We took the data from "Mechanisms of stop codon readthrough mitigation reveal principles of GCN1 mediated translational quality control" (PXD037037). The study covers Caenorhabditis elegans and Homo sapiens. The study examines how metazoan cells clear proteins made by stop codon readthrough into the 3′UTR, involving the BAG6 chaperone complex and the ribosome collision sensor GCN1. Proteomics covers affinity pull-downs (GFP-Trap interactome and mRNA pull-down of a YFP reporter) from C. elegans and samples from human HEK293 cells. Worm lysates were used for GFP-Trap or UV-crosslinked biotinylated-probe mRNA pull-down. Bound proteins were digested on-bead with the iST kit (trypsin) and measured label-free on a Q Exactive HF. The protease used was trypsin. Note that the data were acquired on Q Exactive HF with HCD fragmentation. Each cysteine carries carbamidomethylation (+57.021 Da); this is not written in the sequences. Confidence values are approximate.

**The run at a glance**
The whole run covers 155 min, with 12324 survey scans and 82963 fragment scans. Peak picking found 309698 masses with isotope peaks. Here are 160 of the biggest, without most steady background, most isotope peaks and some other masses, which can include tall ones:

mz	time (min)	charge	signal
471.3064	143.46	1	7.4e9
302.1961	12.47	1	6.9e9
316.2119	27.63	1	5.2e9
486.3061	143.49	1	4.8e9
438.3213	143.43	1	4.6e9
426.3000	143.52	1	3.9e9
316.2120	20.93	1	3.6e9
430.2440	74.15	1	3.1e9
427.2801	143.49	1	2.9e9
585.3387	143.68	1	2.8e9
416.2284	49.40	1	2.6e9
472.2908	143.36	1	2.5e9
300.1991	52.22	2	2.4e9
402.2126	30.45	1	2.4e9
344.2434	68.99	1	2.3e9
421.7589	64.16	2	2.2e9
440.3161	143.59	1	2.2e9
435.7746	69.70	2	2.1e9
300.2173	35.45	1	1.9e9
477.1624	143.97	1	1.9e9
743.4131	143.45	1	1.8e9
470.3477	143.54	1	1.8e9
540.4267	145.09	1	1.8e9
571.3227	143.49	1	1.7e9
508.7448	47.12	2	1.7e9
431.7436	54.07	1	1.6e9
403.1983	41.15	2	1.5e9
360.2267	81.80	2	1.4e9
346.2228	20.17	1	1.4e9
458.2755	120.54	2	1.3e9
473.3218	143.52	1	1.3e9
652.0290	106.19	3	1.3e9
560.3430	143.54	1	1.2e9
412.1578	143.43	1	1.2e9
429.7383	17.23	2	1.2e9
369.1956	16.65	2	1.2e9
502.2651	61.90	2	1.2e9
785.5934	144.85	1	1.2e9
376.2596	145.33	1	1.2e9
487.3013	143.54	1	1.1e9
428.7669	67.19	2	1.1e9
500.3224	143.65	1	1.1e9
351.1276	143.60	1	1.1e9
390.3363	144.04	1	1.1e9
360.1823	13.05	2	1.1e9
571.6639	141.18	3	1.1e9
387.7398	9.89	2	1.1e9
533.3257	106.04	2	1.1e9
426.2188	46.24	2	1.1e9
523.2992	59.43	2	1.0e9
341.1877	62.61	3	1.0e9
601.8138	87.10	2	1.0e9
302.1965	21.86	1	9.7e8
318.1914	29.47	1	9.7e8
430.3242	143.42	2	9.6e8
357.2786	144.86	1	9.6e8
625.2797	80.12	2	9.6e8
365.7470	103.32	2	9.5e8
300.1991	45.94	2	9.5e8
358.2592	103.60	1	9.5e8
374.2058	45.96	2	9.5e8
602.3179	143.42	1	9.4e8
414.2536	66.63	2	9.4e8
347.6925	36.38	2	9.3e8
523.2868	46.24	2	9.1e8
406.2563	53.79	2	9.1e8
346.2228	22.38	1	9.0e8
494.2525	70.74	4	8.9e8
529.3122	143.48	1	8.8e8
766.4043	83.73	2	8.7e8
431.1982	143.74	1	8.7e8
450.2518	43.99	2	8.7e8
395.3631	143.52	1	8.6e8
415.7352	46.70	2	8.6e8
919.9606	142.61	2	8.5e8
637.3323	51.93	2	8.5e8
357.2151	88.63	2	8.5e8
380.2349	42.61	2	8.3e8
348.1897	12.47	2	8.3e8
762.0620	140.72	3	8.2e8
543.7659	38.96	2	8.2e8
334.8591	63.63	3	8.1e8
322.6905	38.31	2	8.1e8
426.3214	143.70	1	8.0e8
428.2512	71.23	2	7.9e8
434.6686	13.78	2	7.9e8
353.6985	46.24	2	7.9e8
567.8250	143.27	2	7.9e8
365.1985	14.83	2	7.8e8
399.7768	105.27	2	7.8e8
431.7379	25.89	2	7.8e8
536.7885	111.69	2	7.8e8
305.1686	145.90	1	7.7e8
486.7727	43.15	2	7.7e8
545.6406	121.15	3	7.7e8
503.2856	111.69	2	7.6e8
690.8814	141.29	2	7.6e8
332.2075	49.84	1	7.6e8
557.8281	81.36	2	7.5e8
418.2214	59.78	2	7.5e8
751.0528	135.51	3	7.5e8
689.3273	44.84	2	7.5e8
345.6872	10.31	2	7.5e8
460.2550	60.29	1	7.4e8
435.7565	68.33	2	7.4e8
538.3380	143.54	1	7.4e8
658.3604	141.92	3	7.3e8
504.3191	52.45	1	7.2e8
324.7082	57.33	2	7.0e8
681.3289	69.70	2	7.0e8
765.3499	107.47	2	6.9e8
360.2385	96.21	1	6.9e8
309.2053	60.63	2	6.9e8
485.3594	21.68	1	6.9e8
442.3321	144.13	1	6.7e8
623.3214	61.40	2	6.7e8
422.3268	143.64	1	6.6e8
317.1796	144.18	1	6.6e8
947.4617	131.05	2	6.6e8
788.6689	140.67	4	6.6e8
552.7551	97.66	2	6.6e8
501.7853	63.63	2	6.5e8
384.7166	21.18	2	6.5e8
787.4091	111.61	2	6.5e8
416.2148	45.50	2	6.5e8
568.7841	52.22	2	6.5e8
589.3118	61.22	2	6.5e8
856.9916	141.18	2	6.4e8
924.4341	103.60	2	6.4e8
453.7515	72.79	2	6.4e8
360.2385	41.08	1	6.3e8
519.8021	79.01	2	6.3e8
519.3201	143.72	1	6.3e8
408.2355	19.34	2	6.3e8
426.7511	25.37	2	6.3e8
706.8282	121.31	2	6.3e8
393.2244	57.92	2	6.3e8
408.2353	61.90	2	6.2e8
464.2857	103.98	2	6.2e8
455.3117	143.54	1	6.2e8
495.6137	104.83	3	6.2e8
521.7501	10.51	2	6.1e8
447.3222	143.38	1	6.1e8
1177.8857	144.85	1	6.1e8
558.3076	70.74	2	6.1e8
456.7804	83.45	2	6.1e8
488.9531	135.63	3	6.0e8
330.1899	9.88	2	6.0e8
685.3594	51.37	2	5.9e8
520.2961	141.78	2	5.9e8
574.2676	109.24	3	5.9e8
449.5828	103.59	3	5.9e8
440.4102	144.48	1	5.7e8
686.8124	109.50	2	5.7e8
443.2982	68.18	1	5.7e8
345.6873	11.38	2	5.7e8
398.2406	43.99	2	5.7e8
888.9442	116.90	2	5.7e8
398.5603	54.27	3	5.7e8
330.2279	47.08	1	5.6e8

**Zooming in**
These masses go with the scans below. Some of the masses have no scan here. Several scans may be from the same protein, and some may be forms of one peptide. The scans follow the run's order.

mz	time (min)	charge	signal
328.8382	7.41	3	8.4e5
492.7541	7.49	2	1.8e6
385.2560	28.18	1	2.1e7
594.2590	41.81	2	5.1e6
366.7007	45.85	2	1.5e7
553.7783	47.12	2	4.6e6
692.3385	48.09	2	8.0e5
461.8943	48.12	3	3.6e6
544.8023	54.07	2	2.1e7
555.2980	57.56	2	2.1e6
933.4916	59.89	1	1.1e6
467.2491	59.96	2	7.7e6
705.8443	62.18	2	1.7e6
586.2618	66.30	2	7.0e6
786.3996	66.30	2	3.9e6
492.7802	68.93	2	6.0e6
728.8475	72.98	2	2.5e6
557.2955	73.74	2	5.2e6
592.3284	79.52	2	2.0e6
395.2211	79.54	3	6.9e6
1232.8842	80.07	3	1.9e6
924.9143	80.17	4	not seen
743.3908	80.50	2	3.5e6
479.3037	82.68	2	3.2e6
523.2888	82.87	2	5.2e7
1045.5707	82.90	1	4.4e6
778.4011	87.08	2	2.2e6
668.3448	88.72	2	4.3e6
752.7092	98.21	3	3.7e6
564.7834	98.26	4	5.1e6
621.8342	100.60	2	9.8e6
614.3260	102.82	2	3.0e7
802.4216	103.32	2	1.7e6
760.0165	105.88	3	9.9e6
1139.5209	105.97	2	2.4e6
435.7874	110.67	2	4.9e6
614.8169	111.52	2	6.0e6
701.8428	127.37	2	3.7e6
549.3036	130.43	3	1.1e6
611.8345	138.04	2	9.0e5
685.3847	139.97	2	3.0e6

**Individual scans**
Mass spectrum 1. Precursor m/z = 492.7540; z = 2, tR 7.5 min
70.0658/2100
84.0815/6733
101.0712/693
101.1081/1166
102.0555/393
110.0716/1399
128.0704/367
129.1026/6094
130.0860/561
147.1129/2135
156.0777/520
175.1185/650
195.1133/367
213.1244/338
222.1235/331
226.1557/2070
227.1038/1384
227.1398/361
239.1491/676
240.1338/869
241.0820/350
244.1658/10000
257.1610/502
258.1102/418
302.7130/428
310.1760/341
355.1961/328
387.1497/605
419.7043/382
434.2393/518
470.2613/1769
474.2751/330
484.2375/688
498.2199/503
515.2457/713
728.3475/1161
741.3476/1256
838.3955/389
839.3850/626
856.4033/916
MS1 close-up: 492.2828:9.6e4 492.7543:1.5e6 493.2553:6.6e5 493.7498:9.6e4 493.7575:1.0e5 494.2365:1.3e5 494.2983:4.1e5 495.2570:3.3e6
Possible peptides:
1. KQEEPEPK, high
From: Protein PFC0760c-like (CELE_T12D8.9, G5EFT0)
Peaks accounted for: P immonium (70.0658) | K-NH3 immonium (84.0815) | Q immonium (101.0712) | a1 (101.1081) | E immonium (102.0555) | y1-H2O (129.1026) | y1-NH3 (130.0860) | y1 (147.1129) | y2-H2O (226.1557) | internal EP (227.1038) | y2-NH3 (227.1398) | b2-H2O (239.1491) | b2-NH3 (240.1338) | y2 (244.1658) | b2 (257.1610) | internal QE (258.1102) | y3-H2O (355.1961) | internal QEE (387.1497) | b7++ (419.7043) | y4 (470.2613) | precursor-NH3++ (484.2375) | b4-NH3 (498.2199) | b4 (515.2457) | y6 (728.3475) | b6 (741.3476) | b7 (838.3955) | y7-NH3 (839.3850) | y7 (856.4033)

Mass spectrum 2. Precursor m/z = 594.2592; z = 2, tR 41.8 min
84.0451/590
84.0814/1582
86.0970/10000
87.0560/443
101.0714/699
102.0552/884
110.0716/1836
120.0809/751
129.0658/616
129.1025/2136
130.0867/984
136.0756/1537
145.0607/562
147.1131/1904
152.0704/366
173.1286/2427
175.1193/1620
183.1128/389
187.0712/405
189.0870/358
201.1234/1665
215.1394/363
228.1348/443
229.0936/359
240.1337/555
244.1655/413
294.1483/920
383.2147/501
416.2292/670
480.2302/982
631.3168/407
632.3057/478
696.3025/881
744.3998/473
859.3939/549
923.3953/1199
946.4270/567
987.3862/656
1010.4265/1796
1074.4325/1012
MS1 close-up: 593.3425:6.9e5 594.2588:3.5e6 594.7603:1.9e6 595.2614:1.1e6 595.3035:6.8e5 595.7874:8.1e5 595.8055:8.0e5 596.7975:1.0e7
Possible peptides:
1. ISGSM(+15.99)TDWM(+15.99)K, high
From: Uncharacterized protein Y92H12BR.3 (Y92H12BR.3, Q9BPN8)
Peaks accounted for: K-NH3 immonium (84.0814) | L/I immonium (86.0970) | y1-H2O (129.1025) | y1-NH3 (130.0867) | internal SG (145.0607) | y1 (147.1131) | a2 (173.1286) | b2-H2O (183.1128) | b2 (201.1234) | b3-H2O (240.1337) | y2 (294.1483) | y3-CH4SO (416.2292) | y3 (480.2302) | y5-CH4SO (632.3057) | y5 (696.3025) | y8-CH4SO (923.3953) | y8 (987.3862) | y9-CH4SO (1010.4265) | y9 (1074.4325)

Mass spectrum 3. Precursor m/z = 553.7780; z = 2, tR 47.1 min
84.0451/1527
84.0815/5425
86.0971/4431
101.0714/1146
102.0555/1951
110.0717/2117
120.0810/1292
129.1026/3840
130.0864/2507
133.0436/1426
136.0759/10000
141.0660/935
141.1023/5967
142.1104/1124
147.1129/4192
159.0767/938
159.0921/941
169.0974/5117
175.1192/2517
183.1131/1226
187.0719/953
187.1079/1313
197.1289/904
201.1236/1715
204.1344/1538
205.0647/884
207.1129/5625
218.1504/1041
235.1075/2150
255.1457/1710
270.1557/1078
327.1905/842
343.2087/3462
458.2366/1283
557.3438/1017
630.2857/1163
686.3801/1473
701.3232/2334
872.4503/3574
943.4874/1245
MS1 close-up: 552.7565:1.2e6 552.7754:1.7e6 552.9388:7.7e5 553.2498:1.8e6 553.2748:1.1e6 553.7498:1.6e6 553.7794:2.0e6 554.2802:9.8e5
Possible peptides:
1. YAGEETIRPA, high
From: Uncharacterized protein Y92H12BR.3 (Y92H12BR.3, Q9BPN8)
Peaks accounted for: E-H2O immonium (84.0451) | L/I immonium (86.0971) | E immonium (102.0555) | Y immonium (136.0759) | y2-H2O (169.0974) | y2 (187.1079) | a2 (207.1129) | b2 (235.1075) | y3 (343.2087) | y5 (557.3438) | y6 (686.3801) | y8 (872.4503) | y9 (943.4874)

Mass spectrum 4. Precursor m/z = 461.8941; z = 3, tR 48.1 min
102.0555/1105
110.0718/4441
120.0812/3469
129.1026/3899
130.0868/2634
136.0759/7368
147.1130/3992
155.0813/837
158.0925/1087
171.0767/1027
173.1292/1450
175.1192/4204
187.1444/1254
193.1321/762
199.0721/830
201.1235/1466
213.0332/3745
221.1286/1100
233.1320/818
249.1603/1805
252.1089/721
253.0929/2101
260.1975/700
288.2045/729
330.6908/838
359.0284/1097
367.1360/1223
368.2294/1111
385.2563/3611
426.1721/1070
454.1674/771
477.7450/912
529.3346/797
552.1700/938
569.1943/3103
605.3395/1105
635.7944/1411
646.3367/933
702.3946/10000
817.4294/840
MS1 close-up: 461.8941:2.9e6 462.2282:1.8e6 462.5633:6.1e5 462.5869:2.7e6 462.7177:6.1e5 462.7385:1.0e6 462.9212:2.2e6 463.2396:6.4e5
Possible peptides:
1. ISDNHDPGYPIR, high
From: L-2-hydroxyglutarate dehydrogenase, mitochondrial (Y45G12B.3, Q9N4Z0)
Peaks accounted for: H immonium (110.0718) | Y immonium (136.0759) | internal PG (155.0813) | y1-NH3 (158.0925) | a2 (173.1292) | y1 (175.1192) | y3++ (193.1321) | b2 (201.1235) | internal NH (252.1089) | internal HD (253.0929) | y2 (288.2045) | internal DNH (367.1360) | y3-NH3 (368.2294) | y3 (385.2563) | internal SDNH (454.1674) | y8++ (477.7450) | y5 (605.3395) | y11++ (635.7944) | y6 (702.3946) | y7 (817.4294)

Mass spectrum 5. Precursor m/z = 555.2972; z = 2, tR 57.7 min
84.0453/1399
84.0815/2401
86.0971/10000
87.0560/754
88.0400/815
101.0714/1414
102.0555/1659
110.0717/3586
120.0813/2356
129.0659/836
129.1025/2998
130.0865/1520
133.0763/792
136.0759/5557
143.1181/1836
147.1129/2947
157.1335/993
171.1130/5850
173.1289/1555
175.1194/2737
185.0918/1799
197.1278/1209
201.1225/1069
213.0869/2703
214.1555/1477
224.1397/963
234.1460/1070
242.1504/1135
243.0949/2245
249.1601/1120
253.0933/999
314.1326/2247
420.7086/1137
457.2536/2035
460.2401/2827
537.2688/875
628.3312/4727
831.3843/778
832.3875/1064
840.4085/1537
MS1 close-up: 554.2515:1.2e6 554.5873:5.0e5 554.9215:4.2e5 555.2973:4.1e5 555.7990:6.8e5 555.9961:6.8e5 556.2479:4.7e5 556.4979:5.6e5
Possible peptides:
1. VAVPDPAPESK, high
From: Protein PFC0760c-like (CELE_T12D8.9, G5EFT0)
Peaks accounted for: E-H2O immonium (84.0453) | K-NH3 immonium (84.0815) | D immonium (88.0400) | E immonium (102.0555) | y1-H2O (129.1025) | y1-NH3 (130.0865) | a2 (143.1181) | y1 (147.1129) | b2 (171.1130) | y2 (234.1460) | internal PES (314.1326) | y8++ (420.7086) | y4 (460.2401) | y6 (628.3312) | y8 (840.4085)

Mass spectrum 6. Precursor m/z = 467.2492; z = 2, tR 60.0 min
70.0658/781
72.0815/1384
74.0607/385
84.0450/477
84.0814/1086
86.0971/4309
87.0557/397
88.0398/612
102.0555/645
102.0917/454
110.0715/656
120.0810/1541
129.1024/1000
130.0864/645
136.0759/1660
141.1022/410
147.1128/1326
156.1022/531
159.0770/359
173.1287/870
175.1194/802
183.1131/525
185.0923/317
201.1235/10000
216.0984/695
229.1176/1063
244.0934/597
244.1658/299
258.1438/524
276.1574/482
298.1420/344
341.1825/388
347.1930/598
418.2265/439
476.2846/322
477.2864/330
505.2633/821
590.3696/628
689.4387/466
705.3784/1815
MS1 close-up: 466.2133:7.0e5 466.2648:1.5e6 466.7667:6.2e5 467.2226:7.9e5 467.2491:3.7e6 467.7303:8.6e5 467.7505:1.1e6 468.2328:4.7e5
Possible peptides:
1. DISLSAAEK, high
From: Protein PFC0760c-like (CELE_T12D8.9, G5EFT0)
Peaks accounted for: E-H2O immonium (84.0450) | K-NH3 immonium (84.0814) | L/I immonium (86.0971) | a1 (88.0398) | E immonium (102.0555) | y1-H2O (129.1024) | y1-NH3 (130.0864) | y1 (147.1128) | internal SA (159.0770) | a2 (201.1235) | b2 (229.1176) | y2-H2O (258.1438) | y2 (276.1574) | b3-H2O (298.1420) | y3 (347.1930) | y4 (418.2265) | y5 (505.2633) | y7 (705.3784)

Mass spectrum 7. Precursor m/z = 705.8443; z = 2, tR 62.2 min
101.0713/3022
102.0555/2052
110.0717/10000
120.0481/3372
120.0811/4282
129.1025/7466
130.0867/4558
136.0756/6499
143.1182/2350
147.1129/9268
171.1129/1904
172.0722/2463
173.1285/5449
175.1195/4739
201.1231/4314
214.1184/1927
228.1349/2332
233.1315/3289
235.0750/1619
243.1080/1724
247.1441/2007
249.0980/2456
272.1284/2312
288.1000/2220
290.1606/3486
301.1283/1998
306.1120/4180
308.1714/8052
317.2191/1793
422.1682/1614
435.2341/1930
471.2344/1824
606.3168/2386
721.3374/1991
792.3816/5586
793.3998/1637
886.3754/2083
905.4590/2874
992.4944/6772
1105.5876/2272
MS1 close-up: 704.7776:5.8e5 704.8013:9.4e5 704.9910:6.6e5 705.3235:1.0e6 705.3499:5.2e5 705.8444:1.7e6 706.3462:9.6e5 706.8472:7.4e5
Possible peptides:
1. ASM(+15.99)ISIADTSEAAK, high
From: Serine/threonine-protein kinase akt-1 (akt-1, Q17941)
Peaks accounted for: E immonium (102.0555) | y1-H2O (129.1025) | y1-NH3 (130.0867) | y1 (147.1129) | y2-NH3 (201.1231) | b3-H2O (288.1000) | b3 (306.1120) | y6 (606.3168) | y7 (721.3374) | y8 (792.3816) | y9 (905.4590) | y10 (992.4944) | y11 (1105.5876)

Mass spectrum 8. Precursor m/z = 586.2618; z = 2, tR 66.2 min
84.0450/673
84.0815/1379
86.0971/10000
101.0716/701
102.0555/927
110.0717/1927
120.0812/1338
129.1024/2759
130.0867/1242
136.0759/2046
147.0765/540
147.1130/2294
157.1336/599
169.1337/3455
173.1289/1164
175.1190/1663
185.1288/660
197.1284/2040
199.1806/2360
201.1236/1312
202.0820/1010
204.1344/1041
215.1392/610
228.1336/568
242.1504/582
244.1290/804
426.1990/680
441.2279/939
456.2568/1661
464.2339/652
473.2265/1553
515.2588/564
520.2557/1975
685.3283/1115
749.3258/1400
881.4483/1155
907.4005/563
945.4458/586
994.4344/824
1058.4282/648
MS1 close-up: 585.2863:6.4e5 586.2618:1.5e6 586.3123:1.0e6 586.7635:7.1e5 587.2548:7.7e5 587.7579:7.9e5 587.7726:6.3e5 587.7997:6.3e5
Compared with scan 2, this peptide measures about 15.99 Da lighter. Recurring here: that scan's b2 and y1. Moved by the same mass: that scan's y3 to 464.2339, y9 to 1058.4282.
Possible peptides:
1. ISGSM(+15.99)TDWMK, fairly high
From: Uncharacterized protein Y92H12BR.3 (Y92H12BR.3, Q9BPN8)
Peaks accounted for: K-NH3 immonium (84.0815) | L/I immonium (86.0971) | y1-H2O (129.1024) | y1-NH3 (130.0867) | y1 (147.1130) | a2 (173.1289) | b2 (201.1236) | y3 (464.2339) | y8-CH4SO (907.4005) | y9-CH4SO (994.4344) | y9 (1058.4282)

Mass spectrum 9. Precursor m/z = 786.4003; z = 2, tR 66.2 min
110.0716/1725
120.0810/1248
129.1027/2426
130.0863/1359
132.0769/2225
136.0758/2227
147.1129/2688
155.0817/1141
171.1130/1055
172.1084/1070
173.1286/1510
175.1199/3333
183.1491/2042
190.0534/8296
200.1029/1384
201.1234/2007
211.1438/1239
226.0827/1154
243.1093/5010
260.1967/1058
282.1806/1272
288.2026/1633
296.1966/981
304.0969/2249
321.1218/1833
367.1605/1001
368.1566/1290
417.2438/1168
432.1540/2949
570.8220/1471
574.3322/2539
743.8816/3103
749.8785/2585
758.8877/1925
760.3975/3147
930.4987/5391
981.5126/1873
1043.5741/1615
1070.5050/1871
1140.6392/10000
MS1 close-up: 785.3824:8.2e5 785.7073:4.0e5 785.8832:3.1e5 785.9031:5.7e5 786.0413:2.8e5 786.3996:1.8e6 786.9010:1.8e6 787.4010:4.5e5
Possible peptides:
1. (+42.01)-M(+15.99)NQPIGIADSSRPK, high
From: Nicotinic receptor-associated protein 1 (nra-1, Q9XUB9)
Peaks accounted for: y1-H2O (129.1027) | y1-NH3 (130.0863) | y1 (147.1129) | internal IG (171.1130) | internal PI-CO (183.1491) | b1 (190.0534) | internal PI (211.1438) | internal NQ (243.1093) | b2 (304.0969) | b3-CH4SO (368.1566) | b3 (432.1540) | y11++ (570.8220) | y5 (574.3322) | y7 (760.3975) | y9 (930.4987) | y10 (1043.5741) | y11 (1140.6392)

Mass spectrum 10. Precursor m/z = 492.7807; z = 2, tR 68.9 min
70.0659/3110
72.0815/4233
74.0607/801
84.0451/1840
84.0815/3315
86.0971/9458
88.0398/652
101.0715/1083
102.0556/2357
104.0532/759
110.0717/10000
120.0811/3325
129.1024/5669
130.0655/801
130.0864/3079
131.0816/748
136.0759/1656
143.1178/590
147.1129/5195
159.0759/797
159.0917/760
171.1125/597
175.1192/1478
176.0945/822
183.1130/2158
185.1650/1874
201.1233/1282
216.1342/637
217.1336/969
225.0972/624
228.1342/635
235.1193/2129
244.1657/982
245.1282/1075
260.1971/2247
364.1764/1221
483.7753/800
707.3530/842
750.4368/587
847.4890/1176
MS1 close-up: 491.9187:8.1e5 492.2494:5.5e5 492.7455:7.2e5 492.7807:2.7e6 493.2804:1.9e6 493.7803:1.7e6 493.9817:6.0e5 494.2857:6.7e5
Possible peptides:
1. HPFLTELK, high
From: Serine/threonine-protein kinase akt-1 (akt-1, Q17941)
Peaks accounted for: P immonium (70.0659) | T immonium (74.0607) | E-H2O immonium (84.0451) | K-NH3 immonium (84.0815) | L/I immonium (86.0971) | E immonium (102.0556) | H immonium (110.0717) | F immonium (120.0811) | y1-H2O (129.1024) | y1-NH3 (130.0864) | y1 (147.1129) | internal PF-CO (217.1336) | b2 (235.1193) | internal PF (245.1282) | y2 (260.1971) | b3-H2O (364.1764) | precursor-H2O++ (483.7753) | b6-H2O (707.3530) | y6 (750.4368) | y7 (847.4890)

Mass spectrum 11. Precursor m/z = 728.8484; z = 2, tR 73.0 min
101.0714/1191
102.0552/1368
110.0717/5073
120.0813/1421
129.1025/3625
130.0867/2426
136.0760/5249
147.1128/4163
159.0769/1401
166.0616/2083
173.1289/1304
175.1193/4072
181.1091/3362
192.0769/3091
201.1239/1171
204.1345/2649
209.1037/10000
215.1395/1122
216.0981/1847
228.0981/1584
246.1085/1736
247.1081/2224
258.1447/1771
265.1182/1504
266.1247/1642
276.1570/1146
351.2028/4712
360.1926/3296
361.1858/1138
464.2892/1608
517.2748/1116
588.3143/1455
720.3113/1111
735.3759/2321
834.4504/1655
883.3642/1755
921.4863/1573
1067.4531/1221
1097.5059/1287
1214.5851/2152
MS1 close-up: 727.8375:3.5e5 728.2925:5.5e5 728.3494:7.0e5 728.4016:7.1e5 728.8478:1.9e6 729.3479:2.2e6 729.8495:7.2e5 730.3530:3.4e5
Possible peptides:
1. TGSITIYAEEDEK selected as M+1, high
From: Nicotinic receptor-associated protein 1 (nra-1, Q9XUB9)
Peaks accounted for: E immonium (102.0552) | y1-H2O (129.1025) | y1-NH3 (130.0867) | Y immonium (136.0760) | y1 (147.1128) | b2 (159.0769) | b3-H2O (228.0981) | b3 (246.1085) | y2-H2O (258.1447) | y2 (276.1570) | y6 (720.3113) | y7 (883.3642) | y9 (1097.5059)

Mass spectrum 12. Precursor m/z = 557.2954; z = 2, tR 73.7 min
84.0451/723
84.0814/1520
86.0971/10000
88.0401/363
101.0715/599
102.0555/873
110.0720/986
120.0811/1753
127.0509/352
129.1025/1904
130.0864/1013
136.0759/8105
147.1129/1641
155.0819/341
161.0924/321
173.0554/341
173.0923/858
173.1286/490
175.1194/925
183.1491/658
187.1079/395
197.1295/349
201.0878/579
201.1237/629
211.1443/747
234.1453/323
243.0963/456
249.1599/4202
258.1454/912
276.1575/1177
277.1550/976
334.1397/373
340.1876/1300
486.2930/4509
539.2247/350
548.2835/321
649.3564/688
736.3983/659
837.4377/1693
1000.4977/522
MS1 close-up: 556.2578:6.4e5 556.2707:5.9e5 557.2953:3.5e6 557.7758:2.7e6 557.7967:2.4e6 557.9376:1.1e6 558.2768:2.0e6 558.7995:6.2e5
Possible peptides:
1. IYTSYPLEK, high
From: L-2-hydroxyglutarate dehydrogenase, mitochondrial (Y45G12B.3, Q9N4Z0)
Peaks accounted for: E-H2O immonium (84.0451) | K-NH3 immonium (84.0814) | L/I immonium (86.0971) | E immonium (102.0555) | y1-H2O (129.1025) | y1-NH3 (130.0864) | Y immonium (136.0759) | y1 (147.1129) | internal PL-CO (183.1491) | internal PL (211.1443) | a2 (249.1599) | y2-H2O (258.1454) | y2 (276.1575) | b2 (277.1550) | internal PLE (340.1876) | y4 (486.2930) | y5 (649.3564) | y7 (837.4377) | y8 (1000.4977)

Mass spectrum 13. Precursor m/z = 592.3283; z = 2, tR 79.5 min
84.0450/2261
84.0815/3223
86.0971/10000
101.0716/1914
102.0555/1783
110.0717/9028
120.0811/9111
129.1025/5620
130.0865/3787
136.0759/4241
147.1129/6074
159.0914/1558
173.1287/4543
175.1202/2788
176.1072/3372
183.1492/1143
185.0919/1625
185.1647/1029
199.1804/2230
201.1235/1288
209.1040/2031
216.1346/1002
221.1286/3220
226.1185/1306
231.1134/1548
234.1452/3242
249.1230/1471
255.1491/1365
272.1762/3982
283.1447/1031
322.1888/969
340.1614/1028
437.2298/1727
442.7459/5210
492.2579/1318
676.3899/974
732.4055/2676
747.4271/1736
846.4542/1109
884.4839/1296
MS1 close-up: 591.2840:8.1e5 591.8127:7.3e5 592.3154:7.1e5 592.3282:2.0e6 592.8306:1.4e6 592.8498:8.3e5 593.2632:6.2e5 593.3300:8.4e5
Possible peptides:
1. WIHAIESISK, high
From: Serine/threonine-protein kinase akt-1 (akt-1, Q17941)
Peaks accounted for: E-H2O immonium (84.0450) | K-NH3 immonium (84.0815) | L/I immonium (86.0971) | E immonium (102.0555) | H immonium (110.0717) | y1-H2O (129.1025) | y1-NH3 (130.0865) | y1 (147.1129) | W immonium (159.0914) | internal SI-CO (173.1287) | internal SI (201.1235) | internal HA (209.1040) | y2-H2O (216.1346) | y2 (234.1452) | a2 (272.1762) | internal IHA (322.1888) | b3 (437.2298) | y8++ (442.7459) | y6 (676.3899) | y7 (747.4271) | y8 (884.4839)

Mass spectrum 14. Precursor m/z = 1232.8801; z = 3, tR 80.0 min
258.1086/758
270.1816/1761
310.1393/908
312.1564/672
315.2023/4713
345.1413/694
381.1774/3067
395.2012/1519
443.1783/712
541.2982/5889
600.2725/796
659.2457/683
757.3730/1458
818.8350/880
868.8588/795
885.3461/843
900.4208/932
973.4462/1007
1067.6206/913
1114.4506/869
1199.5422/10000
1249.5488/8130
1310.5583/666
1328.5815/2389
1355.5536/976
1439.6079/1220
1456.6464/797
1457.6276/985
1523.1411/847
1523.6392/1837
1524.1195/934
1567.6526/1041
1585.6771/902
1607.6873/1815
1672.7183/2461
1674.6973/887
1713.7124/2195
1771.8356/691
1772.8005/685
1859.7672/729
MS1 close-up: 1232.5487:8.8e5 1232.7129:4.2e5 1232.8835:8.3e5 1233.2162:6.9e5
Possible peptides:
1. VAVPDPAPESKDEEN(+0.98)EESVSEQEPESESEPEPAK selected as M+1, fairly high
From: Protein PFC0760c-like (CELE_T12D8.9, G5EFT0)
Peaks accounted for: internal EQ (258.1086) | b3 (270.1816) | internal PDP (310.1393) | internal VPD (312.1564) | y3 (315.2023) | internal SEQ (345.1413) | internal PDPA (381.1774) | internal EPES (443.1783) | y5 (541.2982) | y11++ (600.2725) | y7 (757.3730) | y9 (973.4462) | y11 (1199.5422) | y12 (1328.5815) | y13-NH3 (1439.6079) | y13 (1456.6464) | y27++ (1523.6392) | y14 (1585.6771) | y29++ (1607.6873) | y15 (1672.7183) | y31++ (1713.7124)

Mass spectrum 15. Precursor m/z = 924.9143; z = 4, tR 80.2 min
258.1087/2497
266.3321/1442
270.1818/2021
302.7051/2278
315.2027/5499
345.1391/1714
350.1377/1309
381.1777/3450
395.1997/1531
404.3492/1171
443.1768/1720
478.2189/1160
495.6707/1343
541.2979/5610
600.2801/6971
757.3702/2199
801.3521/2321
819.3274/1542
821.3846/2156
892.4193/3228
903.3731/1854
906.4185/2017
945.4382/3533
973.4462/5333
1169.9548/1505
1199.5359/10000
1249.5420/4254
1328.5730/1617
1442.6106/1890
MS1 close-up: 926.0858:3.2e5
Possible peptides:
1. VAVPDPAPESKDEENEESVSEQEPESESEPEPAK selected as M+2, low
2. VAVPDPAPESKDEEN(+0.98)EESVSEQEPESESEPEPAK selected as M+1, very low
From: Protein PFC0760c-like (CELE_T12D8.9, G5EFT0), if the peptide is right
Fragments explained for the first candidate: internal EQ (258.1087) | b3 (270.1818) | y3 (315.2027) | internal SEQ (345.1391) | internal PDPA (381.1777) | internal EPES (443.1768) | y9-H2O++ (478.2189) | y5 (541.2979) | y11++ (600.2801) | y7 (757.3702) | y9 (973.4462) | y11 (1199.5359) | y12 (1328.5730)

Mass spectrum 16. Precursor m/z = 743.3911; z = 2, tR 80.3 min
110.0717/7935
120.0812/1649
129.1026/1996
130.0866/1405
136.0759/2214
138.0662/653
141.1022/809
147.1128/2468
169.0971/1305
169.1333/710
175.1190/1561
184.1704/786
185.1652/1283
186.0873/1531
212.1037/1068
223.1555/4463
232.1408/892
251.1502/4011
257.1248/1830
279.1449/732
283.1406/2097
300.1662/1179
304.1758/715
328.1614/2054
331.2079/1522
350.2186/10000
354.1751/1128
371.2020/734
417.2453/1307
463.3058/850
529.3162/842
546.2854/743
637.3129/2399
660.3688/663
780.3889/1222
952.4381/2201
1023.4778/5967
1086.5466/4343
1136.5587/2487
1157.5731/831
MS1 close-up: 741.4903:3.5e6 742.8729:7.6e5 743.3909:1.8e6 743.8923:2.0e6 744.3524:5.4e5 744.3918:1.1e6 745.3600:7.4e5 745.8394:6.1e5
Possible peptides:
1. VIHIAGDSFENGVK, high
From: Uncharacterized protein Y92H12BR.3 (Y92H12BR.3, Q9BPN8)
Peaks accounted for: H immonium (110.0717) | F immonium (120.0812) | y1-H2O (129.1026) | y1-NH3 (130.0866) | y1 (147.1128) | a2 (185.1652) | internal IH-CO (223.1555) | internal IH (251.1502) | b3 (350.2186) | y4 (417.2453) | b4 (463.3058) | y5 (546.2854) | y12++ (637.3129) | y7 (780.3889) | y9 (952.4381) | y10 (1023.4778) | y11 (1136.5587)
Probably mixed in: GGAAAAPVDDTIDVGR [z=2] - y1 (175.1190) | b3 (186.0873) | y2 (232.1408) | b4 (257.1248) | b5 (328.1614) | y3 (331.2079) | y6 (660.3688) | y10 (1086.5466) | y11 (1157.5731)

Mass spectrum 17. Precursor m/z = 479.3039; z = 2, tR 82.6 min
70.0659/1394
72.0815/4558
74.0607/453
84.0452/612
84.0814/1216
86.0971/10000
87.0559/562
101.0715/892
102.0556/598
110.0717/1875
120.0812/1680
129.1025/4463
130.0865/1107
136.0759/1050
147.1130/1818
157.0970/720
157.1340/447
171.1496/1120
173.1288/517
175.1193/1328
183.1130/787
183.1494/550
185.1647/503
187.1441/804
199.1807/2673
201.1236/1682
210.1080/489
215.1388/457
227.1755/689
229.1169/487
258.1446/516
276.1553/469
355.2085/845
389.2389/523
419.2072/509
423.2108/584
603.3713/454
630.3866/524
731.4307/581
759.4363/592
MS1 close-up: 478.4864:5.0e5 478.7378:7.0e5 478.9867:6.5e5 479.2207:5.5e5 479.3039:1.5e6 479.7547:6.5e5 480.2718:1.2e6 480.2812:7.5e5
Possible peptides:
1. ILQTLIEK, medium
2. ILQTLLEK, very low
From: Globin domain-containing protein (glb-17, D0VWM4)
Fragments explained for the first candidate: T immonium (74.0607) | E-H2O immonium (84.0452) | K-NH3 immonium (84.0814) | L/I immonium (86.0971) | Q immonium (101.0715) | E immonium (102.0556) | y1-H2O (129.1025) | y1-NH3 (130.0865) | y1 (147.1130) | a2 (199.1807) | b2 (227.1755) | y2-H2O (258.1446) | y2 (276.1553) | y3 (389.2389) | y5 (603.3713) | y6 (731.4307)

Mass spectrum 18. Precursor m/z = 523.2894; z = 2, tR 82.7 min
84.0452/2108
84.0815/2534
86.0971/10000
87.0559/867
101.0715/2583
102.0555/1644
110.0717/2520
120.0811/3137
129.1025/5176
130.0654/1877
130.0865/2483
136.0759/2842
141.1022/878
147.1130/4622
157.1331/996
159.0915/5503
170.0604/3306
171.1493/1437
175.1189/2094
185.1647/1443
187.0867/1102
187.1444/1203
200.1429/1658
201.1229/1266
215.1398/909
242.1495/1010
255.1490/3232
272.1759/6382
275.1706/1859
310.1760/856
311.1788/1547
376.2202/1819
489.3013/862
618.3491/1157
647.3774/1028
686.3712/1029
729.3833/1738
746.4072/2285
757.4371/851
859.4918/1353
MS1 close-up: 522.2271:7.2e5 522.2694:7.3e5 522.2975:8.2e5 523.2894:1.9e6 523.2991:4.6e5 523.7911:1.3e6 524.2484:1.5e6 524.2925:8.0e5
Possible peptides:
1. WIQELTGAK, high
From: Uncharacterized protein Y92H12BR.3 (Y92H12BR.3, Q9BPN8)
Peaks accounted for: E-H2O immonium (84.0452) | K-NH3 immonium (84.0815) | L/I immonium (86.0971) | Q immonium (101.0715) | E immonium (102.0555) | y1-H2O (129.1025) | y1-NH3 (130.0865) | y1 (147.1130) | W immonium (159.0915) | internal LT-CO (187.1444) | y2-NH3 (201.1229) | internal LT (215.1398) | internal IQ (242.1495) | a2 (272.1759) | y3 (275.1706) | y4 (376.2202) | y5 (489.3013) | y6 (618.3491) | y7-NH3 (729.3833) | y7 (746.4072) | y8 (859.4918)

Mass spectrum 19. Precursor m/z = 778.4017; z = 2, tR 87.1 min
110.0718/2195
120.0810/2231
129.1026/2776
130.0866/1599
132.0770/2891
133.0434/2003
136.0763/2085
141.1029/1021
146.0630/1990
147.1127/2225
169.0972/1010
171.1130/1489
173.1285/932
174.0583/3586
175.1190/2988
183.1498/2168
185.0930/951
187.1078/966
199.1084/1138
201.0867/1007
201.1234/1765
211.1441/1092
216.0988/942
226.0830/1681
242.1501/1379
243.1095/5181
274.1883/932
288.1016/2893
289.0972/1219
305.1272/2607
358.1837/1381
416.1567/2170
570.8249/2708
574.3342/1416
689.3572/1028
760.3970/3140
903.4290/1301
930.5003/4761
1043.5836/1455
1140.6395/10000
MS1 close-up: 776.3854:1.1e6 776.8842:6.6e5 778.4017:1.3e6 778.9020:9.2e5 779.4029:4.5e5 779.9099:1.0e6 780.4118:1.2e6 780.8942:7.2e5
Compared with scan 9, the neutral mass is about 16.00 Da lighter. The peaks in common include that scan's y1, y5, y7, y9, y10, y11 and y11++. Moved by the same mass: scan 9's b1 to 174.0583, b2 to 288.1016, b3 to 416.1567.
Possible peptides:
1. (+42.01)-MNQPIGIADSSRPK, high
From: Nicotinic receptor-associated protein 1 (nra-1, Q9XUB9)
Peaks accounted for: y1-H2O (129.1026) | y1-NH3 (130.0866) | a1 (146.0630) | y1 (147.1127) | internal IG (171.1130) | b1 (174.0583) | internal PI-CO (183.1498) | internal PI (211.1441) | internal GIA (242.1501) | internal NQ (243.1095) | b2 (288.1016) | b3 (416.1567) | y11++ (570.8249) | y5 (574.3342) | y6 (689.3572) | y7 (760.3970) | y9 (930.5003) | y10 (1043.5836) | y11 (1140.6395)

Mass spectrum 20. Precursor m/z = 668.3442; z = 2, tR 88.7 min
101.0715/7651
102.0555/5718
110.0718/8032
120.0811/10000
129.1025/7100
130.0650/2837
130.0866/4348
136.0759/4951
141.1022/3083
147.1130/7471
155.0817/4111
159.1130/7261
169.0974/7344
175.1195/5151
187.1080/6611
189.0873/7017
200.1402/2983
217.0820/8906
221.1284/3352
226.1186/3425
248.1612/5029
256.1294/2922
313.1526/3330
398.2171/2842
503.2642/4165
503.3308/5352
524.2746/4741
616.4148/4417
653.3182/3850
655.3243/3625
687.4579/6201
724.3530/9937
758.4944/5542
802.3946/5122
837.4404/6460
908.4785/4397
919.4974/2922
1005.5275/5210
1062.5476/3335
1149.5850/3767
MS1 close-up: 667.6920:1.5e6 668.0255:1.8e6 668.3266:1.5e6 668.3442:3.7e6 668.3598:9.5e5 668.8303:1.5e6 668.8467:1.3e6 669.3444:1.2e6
Possible peptides:
1. VSSGPALAEFETK, high
From: L-2-hydroxyglutarate dehydrogenase, mitochondrial (Y45G12B.3, Q9N4Z0)
Peaks accounted for: E immonium (102.0555) | F immonium (120.0811) | y1-H2O (129.1025) | y1-NH3 (130.0866) | y1 (147.1130) | internal GP (155.0817) | a2 (159.1130) | b2-H2O (169.0974) | b2 (187.1080) | internal GPA (226.1186) | y2 (248.1612) | b3-H2O (256.1294) | b4-H2O (313.1526) | y9++ (503.2642) | y4 (524.2746) | y5 (653.3182) | y6 (724.3530) | y7 (837.4404) | y8 (908.4785) | y9 (1005.5275) | y10 (1062.5476) | y11 (1149.5850)

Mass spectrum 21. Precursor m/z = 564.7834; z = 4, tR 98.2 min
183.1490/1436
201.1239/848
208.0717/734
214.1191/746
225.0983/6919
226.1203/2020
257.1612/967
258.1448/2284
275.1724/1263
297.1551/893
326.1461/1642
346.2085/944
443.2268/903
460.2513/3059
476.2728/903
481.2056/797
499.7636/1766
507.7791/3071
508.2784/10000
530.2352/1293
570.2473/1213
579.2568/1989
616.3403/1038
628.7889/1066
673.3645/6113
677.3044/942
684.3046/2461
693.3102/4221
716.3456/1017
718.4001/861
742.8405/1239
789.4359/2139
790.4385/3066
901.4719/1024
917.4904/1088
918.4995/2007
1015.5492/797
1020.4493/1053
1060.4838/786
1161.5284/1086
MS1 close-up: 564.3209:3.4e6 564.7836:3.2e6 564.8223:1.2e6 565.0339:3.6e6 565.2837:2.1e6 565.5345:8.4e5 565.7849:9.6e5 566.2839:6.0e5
Possible peptides:
1. SHTGFFVEDHVEVVGGVNAQK, high
From: Uncharacterized protein Y92H12BR.3 (Y92H12BR.3, Q9BPN8)
Peaks accounted for: internal VN (214.1191) | b2 (225.0983) | y2-H2O (257.1612) | y2-NH3 (258.1448) | y2 (275.1724) | b3 (326.1461) | y3 (346.2085) | y4-NH3 (443.2268) | y4 (460.2513) | internal VEDH (481.2056) | b5 (530.2352) | b10-H2O++ (570.2473) | b10++ (579.2568) | y6 (616.3403) | b11++ (628.7889) | y7 (673.3645) | b6 (677.3044) | b12-H2O++ (684.3046) | b12++ (693.3102) | b13++ (742.8405) | b9 (1020.4493)
Probably mixed in: LPQALESLEK [z=2] - y4 (476.2728) | y6 (718.4001) | y7 (789.4359) | y8 (917.4904)

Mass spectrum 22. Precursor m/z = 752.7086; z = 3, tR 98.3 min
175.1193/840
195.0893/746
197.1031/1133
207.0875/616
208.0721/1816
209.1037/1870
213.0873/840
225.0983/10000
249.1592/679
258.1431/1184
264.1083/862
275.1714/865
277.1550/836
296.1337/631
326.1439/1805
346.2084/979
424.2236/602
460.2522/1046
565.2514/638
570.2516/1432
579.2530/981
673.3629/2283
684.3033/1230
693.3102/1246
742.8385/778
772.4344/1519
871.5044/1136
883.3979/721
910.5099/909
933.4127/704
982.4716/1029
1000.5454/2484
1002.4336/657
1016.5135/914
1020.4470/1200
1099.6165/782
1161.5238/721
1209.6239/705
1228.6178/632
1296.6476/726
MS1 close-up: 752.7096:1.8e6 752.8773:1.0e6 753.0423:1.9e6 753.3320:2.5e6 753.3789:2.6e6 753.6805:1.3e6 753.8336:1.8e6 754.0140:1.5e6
The same neutral mass as scan 21, at another charge and at about the same time. The peaks in common include scan 21's b9, b10++, b12++, b13++, y2, y3, y4 and y7.
Possible peptides:
1. SHTGFFVEDHVEVVGGVNAQK, high
From: Uncharacterized protein Y92H12BR.3 (Y92H12BR.3, Q9BPN8)
Peaks accounted for: a2 (197.1031) | b2-H2O (207.0875) | b2 (225.0983) | y2-NH3 (258.1431) | y2 (275.1714) | internal HTG (296.1337) | b3 (326.1439) | y3 (346.2084) | y4 (460.2522) | b10-H2O++ (570.2516) | b10++ (579.2530) | y7 (673.3629) | b12-H2O++ (684.3033) | b12++ (693.3102) | b13++ (742.8385) | y8 (772.4344) | y9 (871.5044) | b19-H2O++ (982.4716) | y10 (1000.5454) | b9-H2O (1002.4336) | y19++ (1016.5135) | b9 (1020.4470) | y11 (1099.6165)

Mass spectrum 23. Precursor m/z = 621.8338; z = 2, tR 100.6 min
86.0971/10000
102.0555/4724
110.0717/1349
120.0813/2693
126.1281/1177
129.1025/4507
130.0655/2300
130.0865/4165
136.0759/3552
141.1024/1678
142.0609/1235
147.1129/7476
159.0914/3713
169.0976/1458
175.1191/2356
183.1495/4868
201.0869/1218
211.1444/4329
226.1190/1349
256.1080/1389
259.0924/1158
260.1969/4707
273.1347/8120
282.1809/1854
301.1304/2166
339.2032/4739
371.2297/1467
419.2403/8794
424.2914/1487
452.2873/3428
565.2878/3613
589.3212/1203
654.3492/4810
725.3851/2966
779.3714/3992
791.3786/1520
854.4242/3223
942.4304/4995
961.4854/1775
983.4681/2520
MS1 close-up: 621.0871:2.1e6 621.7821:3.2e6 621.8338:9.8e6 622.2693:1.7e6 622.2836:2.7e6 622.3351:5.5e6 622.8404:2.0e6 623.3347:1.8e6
Possible peptides:
1. KDGLVDPEEIK, medium
From: Potassium channel domain-containing protein (twk-31, Q6EUT8), if the peptide is right
Peaks accounted for: L/I immonium (86.0971) | E immonium (102.0555) | y1-H2O (129.1025) | y1-NH3 (130.0865) | y1 (147.1129) | b2-H2O (226.1190) | y2 (260.1969) | y3-H2O (371.2297) | b7 (725.3851) | b8 (854.4242) | b9 (983.4681)

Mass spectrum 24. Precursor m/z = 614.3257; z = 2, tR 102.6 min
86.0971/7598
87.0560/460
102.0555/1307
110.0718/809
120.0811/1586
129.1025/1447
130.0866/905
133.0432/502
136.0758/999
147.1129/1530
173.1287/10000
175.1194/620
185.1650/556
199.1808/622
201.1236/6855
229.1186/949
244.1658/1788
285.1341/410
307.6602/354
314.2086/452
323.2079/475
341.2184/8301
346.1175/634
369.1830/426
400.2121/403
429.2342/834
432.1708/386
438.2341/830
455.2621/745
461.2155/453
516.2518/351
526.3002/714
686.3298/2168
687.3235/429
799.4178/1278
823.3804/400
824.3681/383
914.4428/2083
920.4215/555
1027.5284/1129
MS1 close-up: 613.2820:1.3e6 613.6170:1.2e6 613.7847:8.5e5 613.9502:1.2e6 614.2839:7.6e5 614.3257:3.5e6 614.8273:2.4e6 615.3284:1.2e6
Possible peptides:
1. SLLDICANPPK, high
From: Uncharacterized protein Y92H12BR.3 (Y92H12BR.3, Q9BPN8)
Peaks accounted for: L/I immonium (86.0971) | N immonium (87.0560) | y1-H2O (129.1025) | y1-NH3 (130.0866) | C(cam) immonium (133.0432) | y1 (147.1129) | a2 (173.1287) | b2 (201.1236) | internal LD (229.1186) | y2 (244.1658) | b3 (314.2086) | y3-H2O (323.2079) | y3 (341.2184) | internal CAN (346.1175) | y7++ (400.2121) | b4 (429.2342) | y4-NH3 (438.2341) | y4 (455.2621) | y5 (526.3002) | y6 (686.3298) | y7 (799.4178) | y8 (914.4428) | y9 (1027.5284)

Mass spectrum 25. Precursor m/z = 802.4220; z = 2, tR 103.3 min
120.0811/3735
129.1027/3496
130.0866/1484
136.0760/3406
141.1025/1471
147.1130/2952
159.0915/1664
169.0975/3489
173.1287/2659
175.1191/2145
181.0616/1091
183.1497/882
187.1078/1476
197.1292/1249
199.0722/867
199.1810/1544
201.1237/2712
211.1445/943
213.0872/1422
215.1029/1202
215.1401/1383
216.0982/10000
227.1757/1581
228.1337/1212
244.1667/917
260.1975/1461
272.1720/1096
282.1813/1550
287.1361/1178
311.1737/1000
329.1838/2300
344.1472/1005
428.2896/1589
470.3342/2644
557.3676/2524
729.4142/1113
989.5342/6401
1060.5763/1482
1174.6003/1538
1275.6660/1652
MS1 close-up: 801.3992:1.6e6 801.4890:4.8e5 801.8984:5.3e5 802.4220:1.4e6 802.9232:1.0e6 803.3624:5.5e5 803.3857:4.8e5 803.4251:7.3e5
Possible peptides:
1. SQLTNAPYGDSPLLK, high
From: Nuclear pore complex protein Nup98-Nup96 (npp-10, G5EEH9)
Peaks accounted for: y1-H2O (129.1027) | y1-NH3 (130.0866) | Y immonium (136.0760) | internal AP-CO (141.1025) | y1 (147.1130) | internal AP (169.0975) | internal PL-CO (183.1497) | internal LT-H2O (197.1292) | b2-NH3 (199.0722) | internal LL-CO (199.1810) | internal PL (211.1445) | internal LT (215.1401) | b2 (216.0982) | internal LL (227.1757) | y2 (260.1975) | internal TNA (287.1361) | b3-H2O (311.1737) | b3 (329.1838) | y4 (470.3342) | y5 (557.3676) | y7 (729.4142) | y9 (989.5342) | y10 (1060.5763) | y12 (1275.6660)

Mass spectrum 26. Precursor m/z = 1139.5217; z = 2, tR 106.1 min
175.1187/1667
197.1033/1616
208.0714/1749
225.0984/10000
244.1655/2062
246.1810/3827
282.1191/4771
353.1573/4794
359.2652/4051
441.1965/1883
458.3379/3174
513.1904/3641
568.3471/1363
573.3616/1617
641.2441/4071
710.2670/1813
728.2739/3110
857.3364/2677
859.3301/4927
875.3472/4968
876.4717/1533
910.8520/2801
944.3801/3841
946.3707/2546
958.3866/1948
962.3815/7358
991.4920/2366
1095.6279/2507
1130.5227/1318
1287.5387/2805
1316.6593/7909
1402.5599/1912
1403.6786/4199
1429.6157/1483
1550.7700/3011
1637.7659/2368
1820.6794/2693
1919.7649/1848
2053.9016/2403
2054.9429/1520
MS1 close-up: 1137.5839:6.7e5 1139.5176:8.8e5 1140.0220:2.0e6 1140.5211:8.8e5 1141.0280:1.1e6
Possible peptides:
1. SHGACQSFSPLDDSSEDVLVK, high
From: Uncharacterized protein Y92H12BR.3 (Y92H12BR.3, Q9BPN8)
Peaks accounted for: a2 (197.1033) | b2 (225.0984) | y2 (246.1810) | b3 (282.1191) | b4 (353.1573) | y3 (359.2652) | internal PLDD (441.1965) | y4 (458.3379) | b5 (513.1904) | y5 (573.3616) | b6 (641.2441) | b7-H2O (710.2670) | b7 (728.2739) | b8-H2O (857.3364) | b8 (875.3472) | y8 (876.4717) | b17++ (910.8520) | b9-H2O (944.3801) | b9 (962.3815) | y9 (991.4920) | precursor-H2O++ (1130.5227) | b12 (1287.5387) | y12 (1316.6593) | b13 (1402.5599) | y13 (1403.6786) | y14 (1550.7700) | y15 (1637.7659) | b17 (1820.6794) | b18 (1919.7649) | y19 (2053.9016)

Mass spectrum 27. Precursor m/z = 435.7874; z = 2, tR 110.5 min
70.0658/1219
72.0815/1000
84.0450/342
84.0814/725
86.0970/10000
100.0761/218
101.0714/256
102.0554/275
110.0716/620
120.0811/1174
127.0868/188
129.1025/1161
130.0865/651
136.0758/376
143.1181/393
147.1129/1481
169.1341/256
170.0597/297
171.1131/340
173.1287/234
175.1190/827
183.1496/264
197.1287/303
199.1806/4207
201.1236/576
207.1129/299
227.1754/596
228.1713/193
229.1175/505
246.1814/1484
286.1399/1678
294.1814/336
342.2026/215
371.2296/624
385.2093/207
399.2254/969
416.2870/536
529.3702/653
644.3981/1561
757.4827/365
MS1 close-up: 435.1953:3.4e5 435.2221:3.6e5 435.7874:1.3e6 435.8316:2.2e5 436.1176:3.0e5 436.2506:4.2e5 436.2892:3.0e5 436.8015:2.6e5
Possible peptides:
1. LIDIGIVK, high
From: Nuclear pore complex protein Nup98-Nup96 (npp-10, G5EEH9)
Peaks accounted for: V immonium (72.0815) | K-NH3 immonium (84.0814) | L/I immonium (86.0970) | y1-H2O (129.1025) | y1-NH3 (130.0865) | internal IG-CO (143.1181) | y1 (147.1129) | internal IG (171.1131) | a2 (199.1806) | internal ID-CO (201.1236) | b2 (227.1754) | y2-H2O (228.1713) | internal ID (229.1175) | y2 (246.1814) | internal DIG (286.1399) | b3 (342.2026) | internal IDIG (399.2254) | y4 (416.2870) | y5 (529.3702) | y6 (644.3981) | y7 (757.4827)

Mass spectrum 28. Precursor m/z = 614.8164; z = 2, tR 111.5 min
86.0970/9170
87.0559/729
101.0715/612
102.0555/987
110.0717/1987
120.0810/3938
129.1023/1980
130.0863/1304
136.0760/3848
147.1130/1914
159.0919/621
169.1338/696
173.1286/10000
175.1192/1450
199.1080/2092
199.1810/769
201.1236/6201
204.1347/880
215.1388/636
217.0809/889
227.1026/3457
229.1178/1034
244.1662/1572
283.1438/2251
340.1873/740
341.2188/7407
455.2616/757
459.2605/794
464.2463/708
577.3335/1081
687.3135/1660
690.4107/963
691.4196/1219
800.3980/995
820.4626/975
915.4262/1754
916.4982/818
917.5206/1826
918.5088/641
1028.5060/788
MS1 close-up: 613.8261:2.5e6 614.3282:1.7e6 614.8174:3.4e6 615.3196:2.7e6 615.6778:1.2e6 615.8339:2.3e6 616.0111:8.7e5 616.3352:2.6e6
Compared with scan 24, the neutral mass is about 0.98 Da heavier. Recurring here: that scan's b2, y1, y2 and y3. Moved by the same mass: that scan's y6 to 687.3135, y7 to 800.3980, y8 to 915.4262, y9 to 1028.5060.
Possible peptides:
1. SLLDICAN(+0.98)PPK, medium
From: Uncharacterized protein Y92H12BR.3 (Y92H12BR.3, Q9BPN8), if the peptide is right
Peaks accounted for: L/I immonium (86.0970) | y1-H2O (129.1023) | y1-NH3 (130.0863) | y1 (147.1130) | a2 (173.1286) | b2 (201.1236) | internal LD (229.1178) | y2 (244.1662) | y3 (341.2188) | y6 (687.3135) | y7 (800.3980) | y8 (915.4262) | y9 (1028.5060)

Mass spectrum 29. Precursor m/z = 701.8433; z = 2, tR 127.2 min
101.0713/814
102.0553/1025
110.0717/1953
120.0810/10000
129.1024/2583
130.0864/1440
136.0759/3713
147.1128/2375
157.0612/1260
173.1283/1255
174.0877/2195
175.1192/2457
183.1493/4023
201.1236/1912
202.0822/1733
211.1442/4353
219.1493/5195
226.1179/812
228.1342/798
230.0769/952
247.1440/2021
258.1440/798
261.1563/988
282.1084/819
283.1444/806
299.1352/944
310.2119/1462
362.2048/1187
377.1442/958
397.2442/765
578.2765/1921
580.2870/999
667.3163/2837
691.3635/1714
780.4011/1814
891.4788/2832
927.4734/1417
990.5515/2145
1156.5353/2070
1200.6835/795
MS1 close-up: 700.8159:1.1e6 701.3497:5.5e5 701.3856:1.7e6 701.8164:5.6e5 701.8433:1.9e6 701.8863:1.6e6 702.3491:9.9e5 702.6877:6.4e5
Possible peptides:
1. FVNDFISGFNSR, high
From: Serrate RNA effector molecule homolog (srrt-1, Q966L5)
Peaks accounted for: F immonium (120.0810) | y1 (175.1192) | a2 (219.1493) | b2 (247.1440) | internal ISG (258.1440) | internal NDF (377.1442) | y5 (580.2870) | y6 (667.3163) | y7 (780.4011) | y8 (927.4734) | y10 (1156.5353)
Probably mixed in: NSPLVSILSETNK [z=2] - y1 (147.1128) | b2 (202.0822) | y2 (261.1563) | b3 (299.1352) | y3 (362.2048) | y5 (578.2765) | y6 (691.3635) | y8 (891.4788) | y9 (990.5515) | y11 (1200.6835)

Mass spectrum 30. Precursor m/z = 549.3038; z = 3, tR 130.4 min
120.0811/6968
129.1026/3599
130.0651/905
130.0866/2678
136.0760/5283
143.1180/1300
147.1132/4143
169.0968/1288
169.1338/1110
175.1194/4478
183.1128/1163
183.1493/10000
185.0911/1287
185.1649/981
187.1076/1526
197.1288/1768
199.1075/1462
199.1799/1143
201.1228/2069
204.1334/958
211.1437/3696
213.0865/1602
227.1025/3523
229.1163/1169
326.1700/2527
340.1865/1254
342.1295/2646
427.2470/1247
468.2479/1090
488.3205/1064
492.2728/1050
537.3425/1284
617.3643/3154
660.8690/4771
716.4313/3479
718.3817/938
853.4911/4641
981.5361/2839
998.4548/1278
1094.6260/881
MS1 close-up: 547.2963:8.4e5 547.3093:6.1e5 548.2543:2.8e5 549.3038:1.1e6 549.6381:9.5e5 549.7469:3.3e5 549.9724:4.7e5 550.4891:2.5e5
Possible peptides:
1. PLDPELQHVESILR, high
From: Cadherin-4 (cdh-4, Q19319)
Peaks accounted for: y1 (175.1194) | internal SI-H2O (183.1128) | a2 (183.1493) | internal DP-CO (185.0911) | internal PE-CO (199.1075) | internal SI (201.1228) | b2 (211.1437) | internal DP (213.0865) | internal PE (227.1025) | internal LD (229.1163) | b3 (326.1700) | internal PEL (340.1865) | internal DPE (342.1295) | y7++ (427.2470) | internal PELQ (468.2479) | y4 (488.3205) | y5 (617.3643) | y11++ (660.8690) | y6 (716.4313) | y12++ (718.3817) | y7 (853.4911) | y8 (981.5361) | y9 (1094.6260)

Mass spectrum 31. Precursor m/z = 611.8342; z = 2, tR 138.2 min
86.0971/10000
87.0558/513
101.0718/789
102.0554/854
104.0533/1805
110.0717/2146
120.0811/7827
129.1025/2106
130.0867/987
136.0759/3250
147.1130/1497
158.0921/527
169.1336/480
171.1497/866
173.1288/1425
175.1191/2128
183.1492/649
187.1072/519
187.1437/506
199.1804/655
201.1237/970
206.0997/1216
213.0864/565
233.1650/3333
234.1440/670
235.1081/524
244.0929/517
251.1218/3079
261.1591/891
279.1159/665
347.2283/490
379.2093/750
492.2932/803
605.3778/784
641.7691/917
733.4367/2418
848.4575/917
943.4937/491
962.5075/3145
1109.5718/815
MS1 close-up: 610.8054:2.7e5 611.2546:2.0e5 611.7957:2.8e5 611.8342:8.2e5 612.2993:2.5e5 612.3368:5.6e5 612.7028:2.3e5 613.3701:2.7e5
Possible peptides:
1. IFNDGALLGFR, high
From: Serine/threonine-protein kinase akt-1 (akt-1, Q17941)
Peaks accounted for: L/I immonium (86.0971) | N immonium (87.0558) | F immonium (120.0811) | y1-NH3 (158.0921) | y1 (175.1191) | a2 (233.1650) | internal DGA (244.0929) | b2 (261.1591) | y3 (379.2093) | y4 (492.2932) | y5 (605.3778) | y7 (733.4367) | y8 (848.4575) | y9 (962.5075) | y10 (1109.5718)

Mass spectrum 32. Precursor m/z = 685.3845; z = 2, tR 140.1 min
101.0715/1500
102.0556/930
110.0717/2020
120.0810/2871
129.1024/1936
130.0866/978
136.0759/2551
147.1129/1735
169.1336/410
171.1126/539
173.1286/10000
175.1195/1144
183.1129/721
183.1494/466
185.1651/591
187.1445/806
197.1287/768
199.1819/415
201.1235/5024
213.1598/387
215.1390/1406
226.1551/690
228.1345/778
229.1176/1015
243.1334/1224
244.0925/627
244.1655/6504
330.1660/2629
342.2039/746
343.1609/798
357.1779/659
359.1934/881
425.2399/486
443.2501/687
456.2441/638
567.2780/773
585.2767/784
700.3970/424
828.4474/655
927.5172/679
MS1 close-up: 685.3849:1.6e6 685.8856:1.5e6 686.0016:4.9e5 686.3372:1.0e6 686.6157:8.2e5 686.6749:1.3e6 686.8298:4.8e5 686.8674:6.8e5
Possible peptides:
1. TVELVQDLIDPK, high
From: Probable beta-mannosidase (C33G3.4, Q93324)
Peaks accounted for: Q immonium (101.0715) | E immonium (102.0556) | y1-H2O (129.1024) | y1-NH3 (130.0866) | y1 (147.1129) | a2 (173.1286) | b2-H2O (183.1129) | internal LV-CO (185.1651) | b2 (201.1235) | internal LV (213.1598) | internal EL-CO (215.1390) | y2-H2O (226.1551) | internal VQ (228.1345) | internal VE (229.1176) | internal EL (243.1334) | internal QD (244.0925) | y2 (244.1655) | b3 (330.1660) | internal VEL (342.2039) | internal VQD (343.1609) | internal QDL (357.1779) | y3 (359.1934) | b4-H2O (425.2399) | b4 (443.2501) | internal LVQD (456.2441) | y7 (828.4474) | y8 (927.5172)

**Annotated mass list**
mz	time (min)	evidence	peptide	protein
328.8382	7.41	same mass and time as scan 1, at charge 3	KQEEPEPK	Protein PFC0760c-like (G5EFT0)
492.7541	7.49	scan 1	KQEEPEPK	Protein PFC0760c-like (G5EFT0)
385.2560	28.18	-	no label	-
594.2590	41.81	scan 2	ISGSM(+15.99)TDWM(+15.99)K	Y92H12BR.3
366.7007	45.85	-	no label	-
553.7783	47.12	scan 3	YAGEETIRPA	Y92H12BR.3
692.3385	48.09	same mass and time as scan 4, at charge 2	ISDNHDPGYPIR	Y45G12B.3
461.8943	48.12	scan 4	ISDNHDPGYPIR	Y45G12B.3
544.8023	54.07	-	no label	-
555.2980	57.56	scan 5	VAVPDPAPESK	Protein PFC0760c-like (G5EFT0)
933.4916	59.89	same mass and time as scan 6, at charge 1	DISLSAAEK	Protein PFC0760c-like (G5EFT0)
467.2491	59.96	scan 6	DISLSAAEK	Protein PFC0760c-like (G5EFT0)
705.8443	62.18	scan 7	ASM(+15.99)ISIADTSEAAK	akt-1
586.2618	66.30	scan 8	ISGSM(+15.99)TDWMK	Y92H12BR.3
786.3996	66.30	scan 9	(+42.01)-M(+15.99)NQPIGIADSSRPK	nra-1
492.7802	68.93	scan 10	HPFLTELK	akt-1
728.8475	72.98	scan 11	TGSITIYAEEDEK selected as M+1	nra-1
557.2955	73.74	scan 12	IYTSYPLEK	Y45G12B.3
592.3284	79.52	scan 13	WIHAIESISK	akt-1
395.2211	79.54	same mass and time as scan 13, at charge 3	WIHAIESISK	akt-1
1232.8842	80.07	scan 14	VAVPDPAPESKDEEN(+0.98)EESVSEQEPESESEPEPAK selected as M+1	Protein PFC0760c-like (G5EFT0)
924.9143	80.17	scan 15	VAVPDPAPESKDEENEESVSEQEPESESEPEPAK selected as M+2 (uncertain)	Protein PFC0760c-like (G5EFT0), if the peptide is right
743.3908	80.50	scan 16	VIHIAGDSFENGVK	Y92H12BR.3
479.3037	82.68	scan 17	ILQTLIEK (I or L uncertain)	glb-17
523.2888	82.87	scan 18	WIQELTGAK	Y92H12BR.3
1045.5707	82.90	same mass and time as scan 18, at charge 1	WIQELTGAK	Y92H12BR.3
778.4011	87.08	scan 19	(+42.01)-MNQPIGIADSSRPK	nra-1
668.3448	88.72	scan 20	VSSGPALAEFETK	Y45G12B.3
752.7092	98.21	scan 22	SHTGFFVEDHVEVVGGVNAQK	Y92H12BR.3
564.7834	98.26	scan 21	SHTGFFVEDHVEVVGGVNAQK	Y92H12BR.3
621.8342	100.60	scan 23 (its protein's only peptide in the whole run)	KDGLVDPEEIK (uncertain)	twk-31, if the peptide is right (rests on one peptide)
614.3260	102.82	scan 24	SLLDICANPPK	Y92H12BR.3
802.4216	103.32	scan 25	SQLTNAPYGDSPLLK	npp-10
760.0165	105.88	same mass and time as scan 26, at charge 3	SHGACQSFSPLDDSSEDVLVK	Y92H12BR.3
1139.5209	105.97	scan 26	SHGACQSFSPLDDSSEDVLVK	Y92H12BR.3
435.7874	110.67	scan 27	LIDIGIVK	npp-10
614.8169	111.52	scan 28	SLLDICAN(+0.98)PPK (uncertain)	Y92H12BR.3, if the peptide is right
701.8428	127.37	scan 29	FVNDFISGFNSR	srrt-1
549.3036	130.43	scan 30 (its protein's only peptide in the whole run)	PLDPELQHVESILR	cdh-4 (rests on one peptide)
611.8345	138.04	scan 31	IFNDGALLGFR	akt-1
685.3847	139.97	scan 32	TVELVQDLIDPK	C33G3.4

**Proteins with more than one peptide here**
- Scans 1, 5, 6 and 14: 4 peptides of Protein PFC0760c-like (CELE_T12D8.9, G5EFT0). These scans cover residues 729-762, 799-806 and 1103-1111 of its 1183 residues. Scan 15 may belong here too.
- Scans 2, 3, 8, 16, 18, 21, 22, 24 and 26: 7 peptides of Uncharacterized protein Y92H12BR.3 (Y92H12BR.3, Q9BPN8). These scans cover residues 22-32, 50-59, 88-96, 147-167, 188-197, 292-305 and 334-354 of its 637 residues. Scan 28 may belong here too.
- Scans 4, 12 and 20: 3 peptides of L-2-hydroxyglutarate dehydrogenase, mitochondrial (Y45G12B.3, Q9N4Z0). These scans cover residues 190-223 of its 433 residues.
- Scans 7, 10, 13 and 31: 4 peptides of Serine/threonine-protein kinase akt-1 (akt-1, Q17941). These scans cover residues 39-49, 109-118, 171-184 and 250-257 of its 541 residues.
- Scans 9, 11 and 19: 2 peptides of Nicotinic receptor-associated protein 1 (nra-1, Q9XUB9). These scans cover residues 1-14 and 160-172 of its 634 residues.
- Scans 25 and 27: 2 peptides of Nuclear pore complex protein Nup98-Nup96 (npp-10, G5EEH9). These scans cover residues 518-532 and 1096-1103 of its 1678 residues.